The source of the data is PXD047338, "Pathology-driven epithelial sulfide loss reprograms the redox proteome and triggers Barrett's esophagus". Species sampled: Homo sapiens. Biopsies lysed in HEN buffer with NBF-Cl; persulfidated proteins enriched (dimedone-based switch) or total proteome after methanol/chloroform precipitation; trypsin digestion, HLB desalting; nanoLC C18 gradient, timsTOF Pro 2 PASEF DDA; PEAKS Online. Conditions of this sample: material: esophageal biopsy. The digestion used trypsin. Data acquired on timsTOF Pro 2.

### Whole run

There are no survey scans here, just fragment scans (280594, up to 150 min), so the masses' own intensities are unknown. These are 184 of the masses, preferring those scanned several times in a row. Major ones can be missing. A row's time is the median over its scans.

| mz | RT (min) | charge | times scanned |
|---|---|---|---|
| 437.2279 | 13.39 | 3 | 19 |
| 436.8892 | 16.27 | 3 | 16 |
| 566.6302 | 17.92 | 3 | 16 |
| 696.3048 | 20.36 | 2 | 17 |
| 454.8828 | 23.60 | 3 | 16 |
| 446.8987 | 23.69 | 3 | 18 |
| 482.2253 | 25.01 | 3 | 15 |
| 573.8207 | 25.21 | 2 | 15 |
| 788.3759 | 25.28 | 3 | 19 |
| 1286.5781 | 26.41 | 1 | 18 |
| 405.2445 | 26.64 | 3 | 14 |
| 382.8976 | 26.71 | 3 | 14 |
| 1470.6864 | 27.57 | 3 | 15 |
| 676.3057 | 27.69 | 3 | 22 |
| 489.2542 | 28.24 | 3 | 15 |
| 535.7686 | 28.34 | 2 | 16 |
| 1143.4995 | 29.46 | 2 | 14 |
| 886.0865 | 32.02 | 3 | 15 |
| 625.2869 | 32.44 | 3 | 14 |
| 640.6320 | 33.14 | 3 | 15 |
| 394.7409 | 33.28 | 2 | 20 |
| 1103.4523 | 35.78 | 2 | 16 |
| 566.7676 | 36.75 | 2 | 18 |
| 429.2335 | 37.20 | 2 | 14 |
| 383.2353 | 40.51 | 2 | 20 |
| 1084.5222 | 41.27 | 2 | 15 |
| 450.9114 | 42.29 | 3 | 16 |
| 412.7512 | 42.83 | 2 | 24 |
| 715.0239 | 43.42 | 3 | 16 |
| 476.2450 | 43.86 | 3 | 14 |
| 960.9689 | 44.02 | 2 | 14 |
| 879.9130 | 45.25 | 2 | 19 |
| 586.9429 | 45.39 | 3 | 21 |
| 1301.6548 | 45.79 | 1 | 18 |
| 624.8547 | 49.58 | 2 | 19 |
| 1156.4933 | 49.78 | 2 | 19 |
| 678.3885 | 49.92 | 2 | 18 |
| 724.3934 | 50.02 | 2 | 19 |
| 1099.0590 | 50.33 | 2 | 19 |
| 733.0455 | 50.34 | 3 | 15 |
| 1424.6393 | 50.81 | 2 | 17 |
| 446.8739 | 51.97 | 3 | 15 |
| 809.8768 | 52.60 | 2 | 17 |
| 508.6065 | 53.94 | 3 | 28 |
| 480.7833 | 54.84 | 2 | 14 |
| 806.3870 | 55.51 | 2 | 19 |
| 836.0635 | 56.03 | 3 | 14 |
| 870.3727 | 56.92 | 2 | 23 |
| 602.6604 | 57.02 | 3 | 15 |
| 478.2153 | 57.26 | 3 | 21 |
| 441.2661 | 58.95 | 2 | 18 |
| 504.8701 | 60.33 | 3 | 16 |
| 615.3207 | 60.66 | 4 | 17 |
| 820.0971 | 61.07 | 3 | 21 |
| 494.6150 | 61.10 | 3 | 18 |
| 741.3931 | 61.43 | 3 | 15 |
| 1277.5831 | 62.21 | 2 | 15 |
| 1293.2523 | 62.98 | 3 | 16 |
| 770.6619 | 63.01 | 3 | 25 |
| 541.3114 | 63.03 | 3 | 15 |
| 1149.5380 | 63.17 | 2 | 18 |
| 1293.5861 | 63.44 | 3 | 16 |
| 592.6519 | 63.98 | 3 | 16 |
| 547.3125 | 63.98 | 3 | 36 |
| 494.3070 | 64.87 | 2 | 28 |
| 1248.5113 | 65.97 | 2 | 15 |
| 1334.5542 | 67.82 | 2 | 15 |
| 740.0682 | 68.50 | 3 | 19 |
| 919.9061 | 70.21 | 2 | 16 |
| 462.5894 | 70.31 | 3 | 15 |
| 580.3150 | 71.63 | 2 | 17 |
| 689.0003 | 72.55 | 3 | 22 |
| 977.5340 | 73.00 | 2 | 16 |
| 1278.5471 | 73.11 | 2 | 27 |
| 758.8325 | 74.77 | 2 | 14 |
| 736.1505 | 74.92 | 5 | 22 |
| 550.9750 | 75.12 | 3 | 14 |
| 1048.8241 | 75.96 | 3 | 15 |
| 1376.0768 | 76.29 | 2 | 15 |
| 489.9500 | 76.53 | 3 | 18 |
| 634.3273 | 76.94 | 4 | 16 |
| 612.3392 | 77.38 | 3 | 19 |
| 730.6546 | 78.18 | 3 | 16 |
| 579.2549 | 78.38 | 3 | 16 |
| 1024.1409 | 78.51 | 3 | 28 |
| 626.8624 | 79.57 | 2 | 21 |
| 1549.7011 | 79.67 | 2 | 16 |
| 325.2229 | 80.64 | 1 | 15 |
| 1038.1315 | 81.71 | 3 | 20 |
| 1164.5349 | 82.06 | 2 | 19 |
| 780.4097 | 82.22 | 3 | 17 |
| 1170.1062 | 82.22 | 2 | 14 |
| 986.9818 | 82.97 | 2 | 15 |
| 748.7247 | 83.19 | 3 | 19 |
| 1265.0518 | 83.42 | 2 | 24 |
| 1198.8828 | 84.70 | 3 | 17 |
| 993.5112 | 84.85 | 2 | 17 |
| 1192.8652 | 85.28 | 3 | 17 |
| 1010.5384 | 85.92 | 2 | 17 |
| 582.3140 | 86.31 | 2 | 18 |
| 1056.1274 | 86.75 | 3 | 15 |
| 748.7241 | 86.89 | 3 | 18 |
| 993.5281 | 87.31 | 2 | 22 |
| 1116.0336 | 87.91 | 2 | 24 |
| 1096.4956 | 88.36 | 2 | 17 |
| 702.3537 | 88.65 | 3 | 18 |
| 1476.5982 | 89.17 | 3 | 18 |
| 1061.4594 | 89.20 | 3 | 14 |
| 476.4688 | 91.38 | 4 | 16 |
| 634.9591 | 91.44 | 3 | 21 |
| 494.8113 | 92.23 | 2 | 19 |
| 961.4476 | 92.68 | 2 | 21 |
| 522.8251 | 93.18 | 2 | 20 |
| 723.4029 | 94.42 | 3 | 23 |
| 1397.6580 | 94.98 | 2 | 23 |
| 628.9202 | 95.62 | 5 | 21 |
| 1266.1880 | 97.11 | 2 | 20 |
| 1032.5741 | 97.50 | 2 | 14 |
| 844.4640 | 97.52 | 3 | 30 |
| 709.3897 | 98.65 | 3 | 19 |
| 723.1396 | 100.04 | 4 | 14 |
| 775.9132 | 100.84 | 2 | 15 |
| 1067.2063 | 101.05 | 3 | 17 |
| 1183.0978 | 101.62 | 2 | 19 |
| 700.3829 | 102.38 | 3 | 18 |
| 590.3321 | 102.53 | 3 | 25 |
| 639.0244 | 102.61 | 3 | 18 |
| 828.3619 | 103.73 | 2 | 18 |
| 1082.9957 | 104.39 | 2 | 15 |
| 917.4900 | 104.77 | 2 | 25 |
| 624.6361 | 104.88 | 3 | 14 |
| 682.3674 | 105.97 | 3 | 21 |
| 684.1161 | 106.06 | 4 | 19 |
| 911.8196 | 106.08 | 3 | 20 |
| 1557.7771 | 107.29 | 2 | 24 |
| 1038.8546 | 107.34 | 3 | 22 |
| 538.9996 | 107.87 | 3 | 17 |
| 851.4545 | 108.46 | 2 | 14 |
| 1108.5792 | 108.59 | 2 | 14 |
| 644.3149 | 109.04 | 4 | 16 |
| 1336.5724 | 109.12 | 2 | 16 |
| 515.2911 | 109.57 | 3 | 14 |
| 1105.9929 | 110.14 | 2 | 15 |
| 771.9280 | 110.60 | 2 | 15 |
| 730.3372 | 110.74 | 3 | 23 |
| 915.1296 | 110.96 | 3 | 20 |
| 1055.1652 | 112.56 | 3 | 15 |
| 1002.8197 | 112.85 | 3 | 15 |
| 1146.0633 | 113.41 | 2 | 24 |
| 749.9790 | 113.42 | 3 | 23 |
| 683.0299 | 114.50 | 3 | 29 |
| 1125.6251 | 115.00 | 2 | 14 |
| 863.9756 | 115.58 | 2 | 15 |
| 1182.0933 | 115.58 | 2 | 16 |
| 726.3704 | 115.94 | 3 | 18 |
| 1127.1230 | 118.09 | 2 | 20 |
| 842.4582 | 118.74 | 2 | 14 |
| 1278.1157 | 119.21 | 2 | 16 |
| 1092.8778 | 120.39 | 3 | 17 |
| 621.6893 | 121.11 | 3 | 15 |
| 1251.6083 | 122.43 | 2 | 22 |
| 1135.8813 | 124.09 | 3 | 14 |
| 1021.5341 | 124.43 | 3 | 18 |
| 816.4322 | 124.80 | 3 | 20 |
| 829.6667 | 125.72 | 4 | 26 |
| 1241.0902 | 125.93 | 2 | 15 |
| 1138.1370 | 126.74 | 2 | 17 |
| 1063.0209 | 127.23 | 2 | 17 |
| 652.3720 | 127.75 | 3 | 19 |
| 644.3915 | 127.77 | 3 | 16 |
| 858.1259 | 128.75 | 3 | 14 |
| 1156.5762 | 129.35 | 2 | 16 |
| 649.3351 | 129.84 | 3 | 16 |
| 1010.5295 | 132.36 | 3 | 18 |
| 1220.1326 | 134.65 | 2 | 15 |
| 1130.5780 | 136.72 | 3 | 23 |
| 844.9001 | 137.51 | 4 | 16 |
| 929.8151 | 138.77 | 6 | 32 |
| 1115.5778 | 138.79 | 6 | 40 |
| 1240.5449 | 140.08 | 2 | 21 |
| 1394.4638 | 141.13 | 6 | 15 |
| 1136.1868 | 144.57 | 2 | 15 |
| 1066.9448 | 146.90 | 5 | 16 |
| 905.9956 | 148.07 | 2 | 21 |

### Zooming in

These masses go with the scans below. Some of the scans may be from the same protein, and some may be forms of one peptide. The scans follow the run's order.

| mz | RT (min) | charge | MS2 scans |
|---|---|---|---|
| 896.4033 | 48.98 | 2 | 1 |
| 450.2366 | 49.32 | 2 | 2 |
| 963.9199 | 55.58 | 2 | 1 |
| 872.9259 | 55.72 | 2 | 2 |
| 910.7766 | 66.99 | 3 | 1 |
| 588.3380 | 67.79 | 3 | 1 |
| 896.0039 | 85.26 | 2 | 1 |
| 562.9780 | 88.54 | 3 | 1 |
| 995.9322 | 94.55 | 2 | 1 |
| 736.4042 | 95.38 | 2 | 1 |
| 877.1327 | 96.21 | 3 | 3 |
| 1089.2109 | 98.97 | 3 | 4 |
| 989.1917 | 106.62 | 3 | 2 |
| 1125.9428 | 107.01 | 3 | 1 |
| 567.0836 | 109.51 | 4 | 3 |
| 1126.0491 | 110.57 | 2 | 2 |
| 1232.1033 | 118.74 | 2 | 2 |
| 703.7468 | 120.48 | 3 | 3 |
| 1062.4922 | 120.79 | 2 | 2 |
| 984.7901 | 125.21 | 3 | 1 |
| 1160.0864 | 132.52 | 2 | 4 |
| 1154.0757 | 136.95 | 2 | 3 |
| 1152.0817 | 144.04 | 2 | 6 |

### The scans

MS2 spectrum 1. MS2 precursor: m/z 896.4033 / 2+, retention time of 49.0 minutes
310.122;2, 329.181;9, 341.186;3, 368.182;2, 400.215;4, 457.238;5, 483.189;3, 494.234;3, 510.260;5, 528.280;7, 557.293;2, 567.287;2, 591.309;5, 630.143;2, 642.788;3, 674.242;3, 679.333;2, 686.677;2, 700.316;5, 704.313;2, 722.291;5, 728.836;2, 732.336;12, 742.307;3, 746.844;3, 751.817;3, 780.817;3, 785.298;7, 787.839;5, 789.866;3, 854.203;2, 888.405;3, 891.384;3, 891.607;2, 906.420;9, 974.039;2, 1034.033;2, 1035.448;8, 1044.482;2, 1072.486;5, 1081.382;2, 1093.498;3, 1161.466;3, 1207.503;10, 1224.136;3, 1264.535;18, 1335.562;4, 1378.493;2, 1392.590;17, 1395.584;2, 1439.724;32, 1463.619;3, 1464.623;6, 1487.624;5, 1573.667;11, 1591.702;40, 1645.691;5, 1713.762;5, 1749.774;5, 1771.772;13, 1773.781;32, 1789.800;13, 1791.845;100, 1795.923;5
Top candidate: SIQAGAGDGEWEESEVK
Certainty: 0.99
Source protein: Neuroblast differentiation-associated protein AHNAK (AHNAK, Q09666)
Fragment matches: [(591.309, "y5"), (906.420, "y7"), (1035.448, "y8"), (1207.503, "y10"), (1264.535, "y11"), (1335.562, "y12"), (1392.590, "y13"), (1463.619, "y14"), (1591.702, "y15"), (329.181, "b3"), (400.215, "b4"), (457.238, "b5"), (528.280, "b6"), (700.316, "b8"), (1072.486, "b11"), (1645.691, "b16"), (888.405, "y7-18"), (1573.667, "y15-18"), (787.839, "y15-17(2+)"), (510.260, "b6-18"), (567.287, "b7-18"), (1464.623, "y14+i")]

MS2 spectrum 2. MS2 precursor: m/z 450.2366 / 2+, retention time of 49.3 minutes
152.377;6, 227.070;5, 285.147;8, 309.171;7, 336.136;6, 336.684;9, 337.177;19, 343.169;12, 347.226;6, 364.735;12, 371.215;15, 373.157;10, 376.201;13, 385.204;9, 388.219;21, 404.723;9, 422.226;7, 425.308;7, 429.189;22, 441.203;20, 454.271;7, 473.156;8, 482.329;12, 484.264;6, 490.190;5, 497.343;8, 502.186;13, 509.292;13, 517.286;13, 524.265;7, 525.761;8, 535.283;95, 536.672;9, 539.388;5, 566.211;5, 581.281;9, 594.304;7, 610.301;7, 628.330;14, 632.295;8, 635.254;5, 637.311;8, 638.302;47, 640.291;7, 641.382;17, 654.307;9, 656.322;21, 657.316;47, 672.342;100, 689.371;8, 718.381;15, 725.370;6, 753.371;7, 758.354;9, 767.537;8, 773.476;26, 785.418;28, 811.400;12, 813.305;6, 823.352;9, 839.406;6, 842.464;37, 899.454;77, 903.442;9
Top candidate: GGLHFSGPK
Certainty: 0.99
Source protein: Neuroblast differentiation-associated protein AHNAK (AHNAK, Q09666)
Fragment matches: [(388.219, "y4"), (535.283, "y5"), (672.342, "y6"), (785.418, "y7"), (842.464, "y8"), (656.322, "b7"), (753.371, "b8"), (517.286, "y5-18"), (581.281, "b6-18"), (638.302, "b7-18"), (725.370, "a8"), (429.189, "internal-HFSG")]

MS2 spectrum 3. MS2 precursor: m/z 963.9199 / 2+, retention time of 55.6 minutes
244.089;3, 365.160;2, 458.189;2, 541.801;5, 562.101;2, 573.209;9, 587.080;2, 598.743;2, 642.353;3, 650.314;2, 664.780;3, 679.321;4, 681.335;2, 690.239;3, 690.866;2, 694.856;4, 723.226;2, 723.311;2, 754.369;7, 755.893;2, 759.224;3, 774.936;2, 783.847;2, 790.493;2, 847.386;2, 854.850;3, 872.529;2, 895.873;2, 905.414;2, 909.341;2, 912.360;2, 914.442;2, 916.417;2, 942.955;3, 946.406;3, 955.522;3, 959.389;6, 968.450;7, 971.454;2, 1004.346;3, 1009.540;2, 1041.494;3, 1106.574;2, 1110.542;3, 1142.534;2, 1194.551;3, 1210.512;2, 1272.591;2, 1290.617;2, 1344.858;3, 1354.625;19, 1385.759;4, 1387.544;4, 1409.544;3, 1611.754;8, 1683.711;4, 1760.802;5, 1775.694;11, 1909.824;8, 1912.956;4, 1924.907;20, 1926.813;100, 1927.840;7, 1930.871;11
Top candidate: NEDVDPM[+15.9949]AASAEYELEK
Certainty: 0.90
Source protein: Neurabin-2 (PPP1R9B, Q96SB3)
Fragment matches: [(681.335, "y5"), (968.450, "y8"), (1110.542, "y10"), (1354.625, "y12"), (1683.711, "y15"), (244.089, "b2"), (458.189, "b4"), (573.209, "b5"), (959.389, "b9"), (1409.544, "b13"), (1290.617, "y12-64"), (1926.813, "precursor")]

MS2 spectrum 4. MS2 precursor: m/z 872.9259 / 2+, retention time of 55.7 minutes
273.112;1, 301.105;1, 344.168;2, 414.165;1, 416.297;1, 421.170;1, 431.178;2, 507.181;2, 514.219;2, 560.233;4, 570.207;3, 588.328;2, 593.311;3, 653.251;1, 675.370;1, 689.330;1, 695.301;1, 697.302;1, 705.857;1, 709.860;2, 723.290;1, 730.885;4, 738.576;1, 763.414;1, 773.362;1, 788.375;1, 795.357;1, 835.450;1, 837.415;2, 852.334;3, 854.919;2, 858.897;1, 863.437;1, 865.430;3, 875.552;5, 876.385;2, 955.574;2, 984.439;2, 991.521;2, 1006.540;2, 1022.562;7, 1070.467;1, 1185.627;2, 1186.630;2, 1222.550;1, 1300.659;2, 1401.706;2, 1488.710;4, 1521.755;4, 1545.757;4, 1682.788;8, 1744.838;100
Top candidate: AQGSTDYFLSSGDKIR
Certainty: 0.99
Source protein: Phytanoyl-CoA dioxygenase domain-containing protein 1 (PHYHD1, Q5SRE7)
Fragment matches: [(416.297, "y3"), (675.370, "y6"), (1022.562, "y9"), (1185.627, "y10"), (593.311, "y10(2+)"), (1300.659, "y11"), (1401.706, "y12"), (1488.710, "y13"), (1545.757, "y14"), (837.415, "y15(2+)"), (560.233, "b6"), (723.290, "b7"), (1070.467, "b10"), (695.301, "a7"), (1744.838, "precursor"), (1186.630, "y10+i")]

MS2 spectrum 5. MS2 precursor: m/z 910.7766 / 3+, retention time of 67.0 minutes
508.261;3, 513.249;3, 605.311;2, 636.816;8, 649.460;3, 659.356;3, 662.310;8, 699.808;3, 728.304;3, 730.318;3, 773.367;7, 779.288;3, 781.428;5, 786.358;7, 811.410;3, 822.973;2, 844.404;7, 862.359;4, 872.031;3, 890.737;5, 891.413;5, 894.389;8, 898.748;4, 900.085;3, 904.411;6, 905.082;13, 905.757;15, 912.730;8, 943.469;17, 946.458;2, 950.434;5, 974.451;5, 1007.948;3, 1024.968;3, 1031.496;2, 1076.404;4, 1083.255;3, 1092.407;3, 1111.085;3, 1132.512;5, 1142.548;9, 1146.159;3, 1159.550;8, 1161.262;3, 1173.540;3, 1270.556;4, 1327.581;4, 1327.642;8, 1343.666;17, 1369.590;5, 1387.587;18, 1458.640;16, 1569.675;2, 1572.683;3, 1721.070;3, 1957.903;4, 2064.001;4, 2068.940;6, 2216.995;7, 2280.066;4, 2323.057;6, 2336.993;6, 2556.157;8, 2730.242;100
Top candidate: unknown

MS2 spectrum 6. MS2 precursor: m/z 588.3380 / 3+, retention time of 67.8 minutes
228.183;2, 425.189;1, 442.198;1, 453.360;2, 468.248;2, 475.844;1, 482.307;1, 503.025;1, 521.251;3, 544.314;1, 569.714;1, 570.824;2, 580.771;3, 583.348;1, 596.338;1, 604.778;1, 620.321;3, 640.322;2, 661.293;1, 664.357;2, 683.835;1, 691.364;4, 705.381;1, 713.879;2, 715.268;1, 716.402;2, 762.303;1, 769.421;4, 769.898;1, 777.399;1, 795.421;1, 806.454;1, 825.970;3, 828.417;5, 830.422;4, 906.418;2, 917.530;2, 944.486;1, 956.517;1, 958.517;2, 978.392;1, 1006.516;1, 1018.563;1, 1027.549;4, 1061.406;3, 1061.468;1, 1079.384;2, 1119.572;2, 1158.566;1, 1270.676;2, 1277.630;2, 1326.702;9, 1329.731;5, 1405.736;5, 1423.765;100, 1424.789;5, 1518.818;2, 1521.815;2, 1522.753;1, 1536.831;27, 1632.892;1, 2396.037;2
Top candidate: LLLPGELAKHAVSEGTK
Certainty: 0.99
Source protein: Histone H2B type 1-J (H2BC11, P06899) (or a close relative)
Fragment matches: [(521.251, "y5"), (620.321, "y6"), (691.364, "y7"), (828.417, "y8"), (956.517, "y9"), (1027.549, "y10"), (570.824, "y11(2+)"), (1326.702, "y13"), (1423.765, "y14"), (1536.831, "y15"), (1405.736, "y14-18"), (1518.818, "y15-18"), (1632.892, "y16-17"), (468.248, "internal-PGELA"), (596.338, "internal-PGELAK")]

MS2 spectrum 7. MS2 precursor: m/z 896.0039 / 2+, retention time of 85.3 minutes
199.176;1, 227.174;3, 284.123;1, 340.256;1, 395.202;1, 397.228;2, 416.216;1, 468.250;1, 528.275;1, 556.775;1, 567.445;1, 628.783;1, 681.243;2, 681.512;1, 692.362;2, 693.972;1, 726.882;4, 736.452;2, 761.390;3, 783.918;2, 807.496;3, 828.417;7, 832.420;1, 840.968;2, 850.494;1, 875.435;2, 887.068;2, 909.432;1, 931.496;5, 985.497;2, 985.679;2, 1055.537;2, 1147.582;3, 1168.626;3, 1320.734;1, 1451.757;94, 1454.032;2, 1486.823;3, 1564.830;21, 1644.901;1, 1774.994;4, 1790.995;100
Against scan 6, the neutral mass is about 28.00 Da heavier. The peaks in common include scan 6's y8. Shifted by that mass: that scan's y10 to 1055.537, y14 to 1451.757, y15 to 1564.830.
Top candidate: LLLPGELAK[+27.9949]HAVSEGTK
Certainty: 0.90
Source protein: Histone H2B type 1-J (H2BC11, P06899) (or a close relative)
Fragment matches: [(828.417, "y8"), (1055.537, "y10"), (528.275, "y10(2+)"), (1168.626, "y11"), (1451.757, "y14"), (1564.830, "y15"), (227.174, "b2"), (340.256, "b3"), (736.452, "b7"), (807.496, "b8"), (1486.823, "b14"), (1644.901, "b16"), (416.216, "y4-18"), (1790.995, "precursor"), (284.123, "internal-PGE"), (395.202, "internal-HAVS")]

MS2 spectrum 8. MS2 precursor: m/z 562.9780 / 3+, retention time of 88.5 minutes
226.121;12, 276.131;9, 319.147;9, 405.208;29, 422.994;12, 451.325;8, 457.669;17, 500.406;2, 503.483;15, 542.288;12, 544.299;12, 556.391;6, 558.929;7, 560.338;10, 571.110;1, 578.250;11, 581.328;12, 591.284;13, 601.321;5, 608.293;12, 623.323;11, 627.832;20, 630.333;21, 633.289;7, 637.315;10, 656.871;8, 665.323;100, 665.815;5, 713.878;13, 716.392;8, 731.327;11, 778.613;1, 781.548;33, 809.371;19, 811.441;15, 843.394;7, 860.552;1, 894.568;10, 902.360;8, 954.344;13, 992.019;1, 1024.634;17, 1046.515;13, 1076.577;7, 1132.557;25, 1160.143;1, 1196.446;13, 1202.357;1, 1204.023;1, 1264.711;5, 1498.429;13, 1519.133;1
Top candidate: SKLLPELLQPYTER
Certainty: 0.90
Source protein: Bifunctional coenzyme A synthase (COASY, Q13057)
Fragment matches: [(405.208, "y3"), (665.323, "y5"), (623.323, "y10(2+)"), (894.568, "b8"), (560.338, "b10(2+)"), (276.131, "y4-17(2+)"), (1264.711, "b11-18"), (581.328, "internal-PELLQ")]

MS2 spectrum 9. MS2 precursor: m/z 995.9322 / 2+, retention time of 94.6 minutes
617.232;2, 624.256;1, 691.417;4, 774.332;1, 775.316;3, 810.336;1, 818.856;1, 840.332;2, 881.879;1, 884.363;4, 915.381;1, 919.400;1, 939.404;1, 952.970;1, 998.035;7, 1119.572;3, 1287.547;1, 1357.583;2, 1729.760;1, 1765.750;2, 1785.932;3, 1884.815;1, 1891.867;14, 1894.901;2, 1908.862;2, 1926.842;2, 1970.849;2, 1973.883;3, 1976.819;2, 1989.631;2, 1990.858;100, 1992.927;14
Top candidate: GPAFNM[+15.9949]AS[+79.9663]PESDFGINLK
Certainty: 0.55
Source protein: Neuroblast differentiation-associated protein AHNAK (AHNAK, Q09666), if the peptide is right
Fragment matches: [(691.417, "y6"), (1119.572, "y10"), (1357.583, "y12"), (1765.750, "y15"), (617.232, "b6-17"), (774.332, "b8-98"), (1990.858, "precursor")]

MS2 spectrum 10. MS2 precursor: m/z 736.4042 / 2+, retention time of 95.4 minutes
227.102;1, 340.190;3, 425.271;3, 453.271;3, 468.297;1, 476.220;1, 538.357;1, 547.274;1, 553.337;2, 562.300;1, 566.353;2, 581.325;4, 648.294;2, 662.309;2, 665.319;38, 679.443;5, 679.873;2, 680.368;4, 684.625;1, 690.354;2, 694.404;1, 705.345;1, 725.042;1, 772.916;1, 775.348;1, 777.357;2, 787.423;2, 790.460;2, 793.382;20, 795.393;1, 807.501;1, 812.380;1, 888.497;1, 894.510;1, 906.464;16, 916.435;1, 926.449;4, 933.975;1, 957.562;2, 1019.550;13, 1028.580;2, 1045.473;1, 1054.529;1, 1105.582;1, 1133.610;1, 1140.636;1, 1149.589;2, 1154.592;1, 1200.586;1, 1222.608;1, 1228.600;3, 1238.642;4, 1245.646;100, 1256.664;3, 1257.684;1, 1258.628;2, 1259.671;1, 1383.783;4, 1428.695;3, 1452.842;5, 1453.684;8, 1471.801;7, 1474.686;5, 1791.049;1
Top candidate: LLPELLQPYTER
Certainty: 0.99
Source protein: Bifunctional coenzyme A synthase (COASY, Q13057)
Fragment matches: [(665.319, "y5"), (793.382, "y6"), (906.464, "y7"), (1019.550, "y8"), (1245.646, "y10"), (679.873, "y11(2+)"), (453.271, "b4"), (566.353, "b5"), (679.443, "b6"), (807.501, "b7"), (648.294, "y5-17"), (1228.600, "y10-17"), (790.460, "b7-17"), (538.357, "a5"), (227.102, "internal-PE"), (581.325, "internal-PELLQ")]

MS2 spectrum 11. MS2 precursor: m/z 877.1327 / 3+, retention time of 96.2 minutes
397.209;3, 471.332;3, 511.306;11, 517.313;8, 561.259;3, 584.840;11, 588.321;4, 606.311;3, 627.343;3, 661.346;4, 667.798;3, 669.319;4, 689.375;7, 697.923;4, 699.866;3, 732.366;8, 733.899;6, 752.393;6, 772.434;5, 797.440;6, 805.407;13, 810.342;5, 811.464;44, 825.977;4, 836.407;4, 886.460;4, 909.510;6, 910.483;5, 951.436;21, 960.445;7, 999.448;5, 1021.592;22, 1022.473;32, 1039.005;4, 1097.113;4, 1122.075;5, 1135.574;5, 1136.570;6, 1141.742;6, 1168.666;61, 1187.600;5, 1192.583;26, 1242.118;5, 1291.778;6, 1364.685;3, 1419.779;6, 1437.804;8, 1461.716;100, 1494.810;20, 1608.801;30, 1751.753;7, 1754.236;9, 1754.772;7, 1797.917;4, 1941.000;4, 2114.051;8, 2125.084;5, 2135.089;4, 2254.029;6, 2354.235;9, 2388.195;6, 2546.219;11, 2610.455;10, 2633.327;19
Top candidate: KLPVSSAQPLFPTAGLADM[+15.9949]TAELQK
Certainty: 0.90
Source protein: Signal-transducing adaptor protein 2 (STAP2, Q9UGK3)
Fragment matches: [(588.321, "y5"), (689.375, "y6"), (836.407, "y7"), (951.436, "y8"), (1022.473, "y9"), (1135.574, "y10"), (1192.583, "y11"), (1364.685, "y13"), (1461.716, "y14"), (1608.801, "y15"), (2388.195, "y23"), (811.464, "b8"), (1021.592, "b10"), (511.306, "b10(2+)"), (1168.666, "b11"), (584.840, "b11(2+)"), (1437.804, "b14"), (1494.810, "b15"), (1941.000, "b19"), (1242.118, "b24(2+)"), (1419.779, "b14-18"), (627.343, "internal-PLFPTA"), (1136.570, "y10+i")]

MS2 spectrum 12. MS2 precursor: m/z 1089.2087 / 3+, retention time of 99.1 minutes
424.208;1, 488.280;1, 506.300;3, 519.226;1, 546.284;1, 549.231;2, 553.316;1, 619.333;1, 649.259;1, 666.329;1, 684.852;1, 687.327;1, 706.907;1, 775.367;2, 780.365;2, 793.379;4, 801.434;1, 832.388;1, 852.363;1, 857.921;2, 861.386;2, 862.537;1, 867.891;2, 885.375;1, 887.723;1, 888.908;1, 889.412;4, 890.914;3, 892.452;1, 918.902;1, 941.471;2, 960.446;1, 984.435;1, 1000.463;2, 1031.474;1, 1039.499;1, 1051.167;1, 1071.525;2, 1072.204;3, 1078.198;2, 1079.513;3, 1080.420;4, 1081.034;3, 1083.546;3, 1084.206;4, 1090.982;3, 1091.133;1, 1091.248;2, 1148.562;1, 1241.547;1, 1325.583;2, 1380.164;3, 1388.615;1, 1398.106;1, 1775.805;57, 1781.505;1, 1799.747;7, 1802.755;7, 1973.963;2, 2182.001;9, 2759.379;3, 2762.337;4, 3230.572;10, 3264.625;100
Top candidate: VLKQVHPDTGISSKAM[+15.9949]GIM[+15.9949]NSFVNDIFER
Certainty: 0.60
Source protein: Histone H2B type 1-J (H2BC11, P06899) (or a close relative), if the peptide is right
Fragment matches: [(793.379, "y6"), (892.452, "y7"), (1775.805, "y15"), (1039.499, "y18(2+)"), (775.367, "y6-18"), (1083.546, "precursor-17(3+)")]

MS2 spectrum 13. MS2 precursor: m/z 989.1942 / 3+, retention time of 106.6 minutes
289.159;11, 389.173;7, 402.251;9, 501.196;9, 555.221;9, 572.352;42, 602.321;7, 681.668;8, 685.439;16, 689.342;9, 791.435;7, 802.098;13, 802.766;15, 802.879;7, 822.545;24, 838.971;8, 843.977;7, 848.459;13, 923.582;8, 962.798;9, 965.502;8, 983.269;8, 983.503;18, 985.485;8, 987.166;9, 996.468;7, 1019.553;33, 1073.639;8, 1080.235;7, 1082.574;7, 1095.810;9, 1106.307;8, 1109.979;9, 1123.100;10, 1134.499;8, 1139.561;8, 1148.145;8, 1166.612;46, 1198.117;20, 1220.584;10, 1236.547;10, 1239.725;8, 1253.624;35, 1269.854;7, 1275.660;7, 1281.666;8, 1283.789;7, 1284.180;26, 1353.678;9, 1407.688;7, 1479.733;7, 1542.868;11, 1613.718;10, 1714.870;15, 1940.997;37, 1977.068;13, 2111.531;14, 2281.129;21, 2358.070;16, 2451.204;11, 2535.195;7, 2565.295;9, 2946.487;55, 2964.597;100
Top candidate: KAVSPLLLTTTNSSEGLSM[+15.9949]GNYIGLINR
Certainty: 0.90
Source protein: Interferon-induced, double-stranded RNA-activated protein kinase (EIF2AK2, P19525)
Fragment matches: [(289.159, "y2"), (402.251, "y3"), (572.352, "y5"), (685.439, "y6"), (1019.553, "y9"), (1166.612, "y10"), (1253.624, "y11"), (822.545, "b8"), (923.582, "b9"), (1239.725, "b12"), (1542.868, "b15"), (2281.129, "b22"), (2451.204, "b24"), (1281.666, "y24-18(2+)"), (791.435, "b16-18(2+)"), (848.459, "b17-17(2+)"), (965.502, "b19-17(2+)"), (983.503, "precursor-17(3+)")]

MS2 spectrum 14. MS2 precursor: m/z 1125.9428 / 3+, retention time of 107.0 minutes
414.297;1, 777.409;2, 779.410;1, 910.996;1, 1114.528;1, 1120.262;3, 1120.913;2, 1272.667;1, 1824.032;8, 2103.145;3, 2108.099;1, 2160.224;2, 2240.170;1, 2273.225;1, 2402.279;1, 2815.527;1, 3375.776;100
Top candidate: GSLGATGEIKGPTVGGGLPGIGVQGLEGNLQM[+15.9949]PGIK
Certainty: 0.60
Source protein: Neuroblast differentiation-associated protein AHNAK (AHNAK, Q09666), if the peptide is right
Fragment matches: [(1272.667, "y12"), (2108.099, "y22"), (2815.527, "b31"), (1120.262, "precursor-17(3+)"), (3375.776, "precursor")]

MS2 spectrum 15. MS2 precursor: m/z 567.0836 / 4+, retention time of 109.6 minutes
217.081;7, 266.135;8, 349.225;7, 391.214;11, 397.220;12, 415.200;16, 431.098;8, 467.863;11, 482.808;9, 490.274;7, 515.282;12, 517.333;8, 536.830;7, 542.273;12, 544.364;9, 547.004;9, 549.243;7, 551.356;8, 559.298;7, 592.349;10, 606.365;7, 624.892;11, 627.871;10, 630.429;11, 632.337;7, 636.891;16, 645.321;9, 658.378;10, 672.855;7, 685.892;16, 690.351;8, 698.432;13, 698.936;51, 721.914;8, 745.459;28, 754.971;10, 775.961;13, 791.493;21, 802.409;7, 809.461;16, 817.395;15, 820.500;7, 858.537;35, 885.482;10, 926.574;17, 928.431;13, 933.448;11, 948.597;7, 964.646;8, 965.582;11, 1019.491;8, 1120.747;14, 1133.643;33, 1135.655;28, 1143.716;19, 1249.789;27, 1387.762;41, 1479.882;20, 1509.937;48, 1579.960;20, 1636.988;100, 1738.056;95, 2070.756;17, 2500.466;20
Top candidate: ALETLTGALFQRPPLIAAVKR
Certainty: 0.90
Source protein: H/ACA ribonucleoprotein complex subunit DKC1 (DKC1, O60832)
Fragment matches: [(544.364, "y5"), (964.646, "y9"), (1120.747, "y10"), (624.892, "y11(2+)"), (698.432, "y12(2+)"), (754.971, "y13(2+)"), (1579.960, "y14"), (1636.988, "y15"), (1738.056, "y16")]

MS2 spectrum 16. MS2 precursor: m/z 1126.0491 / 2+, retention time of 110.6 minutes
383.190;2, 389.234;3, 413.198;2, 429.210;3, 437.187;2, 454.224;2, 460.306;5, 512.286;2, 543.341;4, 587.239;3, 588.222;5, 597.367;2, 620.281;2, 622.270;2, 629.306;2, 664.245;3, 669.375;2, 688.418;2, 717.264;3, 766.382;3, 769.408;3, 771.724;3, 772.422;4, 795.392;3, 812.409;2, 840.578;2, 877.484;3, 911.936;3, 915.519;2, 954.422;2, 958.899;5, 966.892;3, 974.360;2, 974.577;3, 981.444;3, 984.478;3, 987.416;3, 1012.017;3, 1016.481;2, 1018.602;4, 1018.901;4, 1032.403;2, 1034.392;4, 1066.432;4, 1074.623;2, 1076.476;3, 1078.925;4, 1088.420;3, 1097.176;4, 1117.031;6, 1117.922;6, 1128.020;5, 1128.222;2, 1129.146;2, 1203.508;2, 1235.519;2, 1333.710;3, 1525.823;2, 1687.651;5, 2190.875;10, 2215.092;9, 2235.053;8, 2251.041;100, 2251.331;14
Top candidate: SASSNSAEAGGDTVTLDDILSLK
Certainty: 0.60
Source protein: Transcription factor 20 (TCF20, Q9UGU0), if the peptide is right
Fragment matches: [(460.306, "y4"), (688.418, "y6"), (1034.392, "b12"), (587.239, "b7-18"), (588.222, "b7-17"), (717.264, "b8-17"), (1117.031, "precursor-18(2+)")]

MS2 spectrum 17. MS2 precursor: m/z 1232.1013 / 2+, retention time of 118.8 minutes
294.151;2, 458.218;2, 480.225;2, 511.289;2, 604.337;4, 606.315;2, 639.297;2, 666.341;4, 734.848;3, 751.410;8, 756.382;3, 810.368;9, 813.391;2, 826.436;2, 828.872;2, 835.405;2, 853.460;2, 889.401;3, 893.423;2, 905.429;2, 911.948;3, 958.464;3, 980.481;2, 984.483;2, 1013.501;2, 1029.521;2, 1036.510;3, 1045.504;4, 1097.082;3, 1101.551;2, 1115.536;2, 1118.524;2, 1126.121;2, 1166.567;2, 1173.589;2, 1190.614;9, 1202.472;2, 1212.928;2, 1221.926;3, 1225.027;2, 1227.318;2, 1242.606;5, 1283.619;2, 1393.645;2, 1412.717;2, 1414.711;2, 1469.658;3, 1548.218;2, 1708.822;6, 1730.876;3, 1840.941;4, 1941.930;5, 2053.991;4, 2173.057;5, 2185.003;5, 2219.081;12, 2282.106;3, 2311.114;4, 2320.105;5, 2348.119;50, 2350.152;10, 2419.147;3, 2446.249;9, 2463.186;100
Top candidate: TKPM[+15.9949]LETEVLDNDGGGLATIFEP
Certainty: 0.60
Source protein: Exportin-5 (XPO5, Q9HAV4), if the peptide is right
Fragment matches: [(606.315, "y5"), (1036.510, "b20(2+)"), (2219.081, "b21"), (2348.119, "b22"), (828.872, "b16-17(2+)"), (2053.991, "b20-18"), (2463.186, "precursor")]
Likely interfering peptide: VGEPGQAGNPALVSAYGTGLEGGTTGIQSEFFINTTR [z=3] - y5 604.337, y6 751.410, b9 810.368, b13 1190.614, y10 1242.606, y12 1412.717

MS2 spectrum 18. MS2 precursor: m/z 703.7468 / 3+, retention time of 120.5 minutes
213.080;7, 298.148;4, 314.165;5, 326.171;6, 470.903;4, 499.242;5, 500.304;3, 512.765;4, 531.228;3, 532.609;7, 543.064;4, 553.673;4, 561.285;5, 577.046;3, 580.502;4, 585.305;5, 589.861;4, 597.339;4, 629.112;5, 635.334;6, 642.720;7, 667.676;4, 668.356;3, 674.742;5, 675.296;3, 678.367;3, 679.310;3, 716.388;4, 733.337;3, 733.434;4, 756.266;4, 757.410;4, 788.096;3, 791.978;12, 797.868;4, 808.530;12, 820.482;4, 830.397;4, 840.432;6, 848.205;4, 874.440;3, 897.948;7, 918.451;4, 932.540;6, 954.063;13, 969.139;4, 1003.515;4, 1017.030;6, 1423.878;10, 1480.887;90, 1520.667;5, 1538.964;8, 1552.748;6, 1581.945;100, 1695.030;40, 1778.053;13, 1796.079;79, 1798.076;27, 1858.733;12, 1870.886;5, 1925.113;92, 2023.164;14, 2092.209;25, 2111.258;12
Relative to scan 15, this peptide measures about 156.09 Da lighter. Moved by the same mass: scan 15's y14 to 1423.878 (y13 here), y15 to 1480.887 (y14 here), y16 to 1581.945 (y15 here).
Top candidate: ALETLTGALFQRPPLIAAVK
Certainty: 0.90
Source protein: H/ACA ribonucleoprotein complex subunit DKC1 (DKC1, O60832)
Fragment matches: [(808.530, "y8"), (1423.878, "y13"), (1480.887, "y14"), (1581.945, "y15"), (1695.030, "y16"), (1796.079, "y17"), (1925.113, "y18"), (757.410, "b8"), (932.540, "b18(2+)"), (1778.053, "y17-18"), (954.063, "y18-18(2+)"), (668.356, "b7-18")]

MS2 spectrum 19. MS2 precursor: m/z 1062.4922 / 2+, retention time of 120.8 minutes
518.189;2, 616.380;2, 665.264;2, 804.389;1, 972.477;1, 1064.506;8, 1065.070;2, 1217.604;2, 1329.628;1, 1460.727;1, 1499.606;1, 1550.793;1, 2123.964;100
Top candidate: [-17.0265]-QYQDFLEDLEEDEAIRK
Certainty: 0.90
Source protein: 60S ribosomal export protein NMD3 (NMD3, Q96D46)
Fragment matches: [(616.380, "y5"), (1217.604, "y10"), (518.189, "b4"), (665.264, "b5"), (972.477, "y8-17"), (1329.628, "y11-17"), (2123.964, "precursor")]

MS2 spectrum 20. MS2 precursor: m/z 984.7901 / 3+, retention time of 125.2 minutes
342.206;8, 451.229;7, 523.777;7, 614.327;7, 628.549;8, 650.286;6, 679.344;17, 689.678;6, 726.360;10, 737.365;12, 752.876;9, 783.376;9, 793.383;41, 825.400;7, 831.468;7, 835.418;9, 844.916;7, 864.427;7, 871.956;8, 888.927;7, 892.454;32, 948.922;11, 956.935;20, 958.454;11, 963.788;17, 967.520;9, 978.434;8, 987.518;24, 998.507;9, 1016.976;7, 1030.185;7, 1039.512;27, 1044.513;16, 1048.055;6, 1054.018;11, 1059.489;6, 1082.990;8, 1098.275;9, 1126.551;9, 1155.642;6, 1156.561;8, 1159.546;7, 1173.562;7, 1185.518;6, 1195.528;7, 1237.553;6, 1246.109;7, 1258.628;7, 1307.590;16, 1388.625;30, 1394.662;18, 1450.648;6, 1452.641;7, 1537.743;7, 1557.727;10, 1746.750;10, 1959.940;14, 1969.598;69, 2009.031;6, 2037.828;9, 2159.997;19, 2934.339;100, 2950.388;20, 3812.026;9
Top candidate: QVHPDTGISSK[+43.0058]AMGIM[+15.9949]NSFVNDIFER
Certainty: 0.35
Source protein: Histone H2B type 1-J (H2BC11, P06899) (or a close relative), if the peptide is right
Fragment matches: [(451.229, "y3"), (679.344, "y5"), (793.383, "y6"), (892.454, "y7"), (1039.512, "y8"), (1126.551, "y9"), (1557.727, "y13"), (783.376, "b15(2+)"), (2159.997, "b20"), (1237.553, "y22-17(2+)"), (948.922, "b18-17(2+)")]

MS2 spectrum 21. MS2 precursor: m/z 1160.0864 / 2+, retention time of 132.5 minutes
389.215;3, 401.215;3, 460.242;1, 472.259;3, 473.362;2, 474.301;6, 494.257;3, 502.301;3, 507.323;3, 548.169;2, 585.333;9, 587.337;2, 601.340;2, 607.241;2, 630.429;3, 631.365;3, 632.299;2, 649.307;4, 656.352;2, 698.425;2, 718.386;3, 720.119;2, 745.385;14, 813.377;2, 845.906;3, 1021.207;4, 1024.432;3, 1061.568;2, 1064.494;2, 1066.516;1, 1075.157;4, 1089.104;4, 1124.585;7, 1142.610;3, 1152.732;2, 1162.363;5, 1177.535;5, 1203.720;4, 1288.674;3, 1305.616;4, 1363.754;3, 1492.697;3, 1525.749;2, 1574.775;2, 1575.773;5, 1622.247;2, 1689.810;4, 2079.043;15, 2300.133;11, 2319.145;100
Top candidate: GLAFIQDPDGYW[+15.9949]IEILNPNK
Certainty: 0.40
Source protein: Lactoylglutathione lyase (GLO1, Q04760), if the peptide is right
Fragment matches: [(472.259, "y4"), (585.333, "y5"), (698.425, "y6"), (1142.610, "y9"), (1574.775, "y13"), (1689.810, "y14"), (389.215, "b4"), (502.301, "b5"), (745.385, "b7"), (1177.535, "b11"), (1492.697, "b13"), (1288.674, "y10-17"), (1066.516, "y18-17(2+)"), (2319.145, "precursor")]

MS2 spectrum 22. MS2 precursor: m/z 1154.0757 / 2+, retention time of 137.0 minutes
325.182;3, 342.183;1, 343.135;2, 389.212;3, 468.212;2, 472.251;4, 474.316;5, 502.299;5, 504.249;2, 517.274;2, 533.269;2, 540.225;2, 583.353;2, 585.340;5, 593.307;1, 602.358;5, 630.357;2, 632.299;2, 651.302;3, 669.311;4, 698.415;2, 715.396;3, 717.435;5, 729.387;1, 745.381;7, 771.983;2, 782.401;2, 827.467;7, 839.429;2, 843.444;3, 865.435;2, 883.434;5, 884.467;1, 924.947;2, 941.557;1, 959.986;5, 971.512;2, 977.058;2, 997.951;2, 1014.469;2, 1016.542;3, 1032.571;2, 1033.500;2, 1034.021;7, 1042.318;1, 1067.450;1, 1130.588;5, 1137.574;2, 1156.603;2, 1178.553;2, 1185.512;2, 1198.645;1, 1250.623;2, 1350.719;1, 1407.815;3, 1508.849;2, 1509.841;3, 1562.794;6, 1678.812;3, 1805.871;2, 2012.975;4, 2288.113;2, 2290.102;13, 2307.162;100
Top candidate: GLAFIQDPDGYW[+3.9949]IEILNPNK
Certainty: 0.85
Source protein: Lactoylglutathione lyase (GLO1, Q04760)
Fragment matches: [(472.251, "y4"), (585.340, "y5"), (698.415, "y6"), (827.467, "y7"), (1350.719, "y11"), (1562.794, "y13"), (1805.871, "y15"), (959.986, "y16(2+)"), (1033.500, "y17(2+)"), (389.212, "b4"), (502.299, "b5"), (630.357, "b6"), (745.381, "b7"), (1014.469, "b10"), (2307.162, "precursor")]

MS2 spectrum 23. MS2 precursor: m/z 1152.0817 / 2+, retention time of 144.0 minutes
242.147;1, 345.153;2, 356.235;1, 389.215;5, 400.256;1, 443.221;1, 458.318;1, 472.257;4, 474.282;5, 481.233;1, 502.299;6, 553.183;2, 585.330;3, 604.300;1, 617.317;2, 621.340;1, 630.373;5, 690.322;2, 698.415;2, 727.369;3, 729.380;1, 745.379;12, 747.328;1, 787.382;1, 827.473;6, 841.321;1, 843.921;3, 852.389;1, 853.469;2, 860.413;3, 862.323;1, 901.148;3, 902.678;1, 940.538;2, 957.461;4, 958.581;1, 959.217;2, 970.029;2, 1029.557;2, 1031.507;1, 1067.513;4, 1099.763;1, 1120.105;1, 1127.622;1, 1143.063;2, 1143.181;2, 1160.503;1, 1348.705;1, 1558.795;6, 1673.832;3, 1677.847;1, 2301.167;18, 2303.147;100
Compared with scan 22, the neutral mass is about 3.99 Da lighter. Shared peaks include that scan's b4, b5, b7, y4, y5, y6 and y7. Moved by the same mass, divided by the ion's charge: scan 22's y13 to 1558.795, y17(2+) to 1031.507.
Top candidate: GLAFIQDPDGYWIEILNPNK
Certainty: 0.99
Source protein: Lactoylglutathione lyase (GLO1, Q04760)
Fragment matches: [(472.257, "y4"), (585.330, "y5"), (698.415, "y6"), (827.473, "y7"), (940.538, "y8"), (1558.795, "y13"), (1673.832, "y14"), (1031.507, "y17(2+)"), (242.147, "b3"), (389.215, "b4"), (502.299, "b5"), (630.373, "b6"), (745.379, "b7"), (957.461, "b9"), (727.369, "b7-18"), (1160.503, "b11-17"), (1143.063, "precursor-18(2+)"), (2303.147, "precursor")]

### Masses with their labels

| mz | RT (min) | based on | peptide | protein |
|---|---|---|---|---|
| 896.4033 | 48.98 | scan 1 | SIQAGAGDGEWEESEVK | AHNAK |
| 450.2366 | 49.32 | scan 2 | GGLHFSGPK | AHNAK |
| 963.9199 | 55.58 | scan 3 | NEDVDPM[+15.9949]AASAEYELEK | PPP1R9B |
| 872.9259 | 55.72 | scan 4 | AQGSTDYFLSSGDKIR | PHYHD1 |
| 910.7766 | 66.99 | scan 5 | not assigned | - |
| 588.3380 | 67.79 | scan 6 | LLLPGELAKHAVSEGTK | H2BC11 (or a close relative) |
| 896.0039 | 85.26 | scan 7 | LLLPGELAK[+27.9949]HAVSEGTK | H2BC11 (or a close relative) |
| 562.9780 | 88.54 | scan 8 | SKLLPELLQPYTER | COASY |
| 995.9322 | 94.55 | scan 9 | GPAFNM[+15.9949]AS[+79.9663]PESDFGINLK (uncertain) | AHNAK, if the peptide is right |
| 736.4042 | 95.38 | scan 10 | LLPELLQPYTER | COASY |
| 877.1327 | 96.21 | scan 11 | KLPVSSAQPLFPTAGLADM[+15.9949]TAELQK | STAP2 |
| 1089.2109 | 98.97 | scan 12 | VLKQVHPDTGISSKAM[+15.9949]GIM[+15.9949]NSFVNDIFER (uncertain) | H2BC11 (or a close relative), if the peptide is right |
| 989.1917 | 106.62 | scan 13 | KAVSPLLLTTTNSSEGLSM[+15.9949]GNYIGLINR | EIF2AK2 |
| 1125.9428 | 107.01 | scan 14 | GSLGATGEIKGPTVGGGLPGIGVQGLEGNLQM[+15.9949]PGIK (uncertain) | AHNAK, if the peptide is right |
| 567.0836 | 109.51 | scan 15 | ALETLTGALFQRPPLIAAVKR | DKC1 |
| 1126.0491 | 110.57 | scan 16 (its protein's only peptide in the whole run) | SASSNSAEAGGDTVTLDDILSLK (uncertain) | TCF20, if the peptide is right (rests on one peptide) |
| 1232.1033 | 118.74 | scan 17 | TKPM[+15.9949]LETEVLDNDGGGLATIFEP (uncertain) | XPO5, if the peptide is right |
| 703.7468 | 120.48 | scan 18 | ALETLTGALFQRPPLIAAVK | DKC1 |
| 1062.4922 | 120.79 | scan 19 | [-17.0265]-QYQDFLEDLEEDEAIRK | NMD3 |
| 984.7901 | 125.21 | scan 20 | QVHPDTGISSK[+43.0058]AMGIM[+15.9949]NSFVNDIFER (only a guess) | H2BC11 (or a close relative), if the peptide is right |
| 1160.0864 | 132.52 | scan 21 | GLAFIQDPDGYW[+15.9949]IEILNPNK (only a guess) | GLO1, if the peptide is right |
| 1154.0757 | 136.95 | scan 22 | GLAFIQDPDGYW[+3.9949]IEILNPNK | GLO1 |
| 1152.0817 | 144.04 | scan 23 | GLAFIQDPDGYWIEILNPNK | GLO1 |

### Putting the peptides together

- Scans 1 and 2: 2 peptides of Neuroblast differentiation-associated protein AHNAK (AHNAK, Q09666). These scans cover residues 5615-5623 and 5690-5706 of its 5890 residues. Scans 9 and 14 may belong here too.
- Scans 8 and 10: 2 peptides of Bifunctional coenzyme A synthase (COASY, Q13057). These scans cover residues 234-247 of its 564 residues.
- Scans 15 and 18: 2 peptides of H/ACA ribonucleoprotein complex subunit DKC1 (DKC1, O60832). These scans cover residues 172-192 of its 514 residues.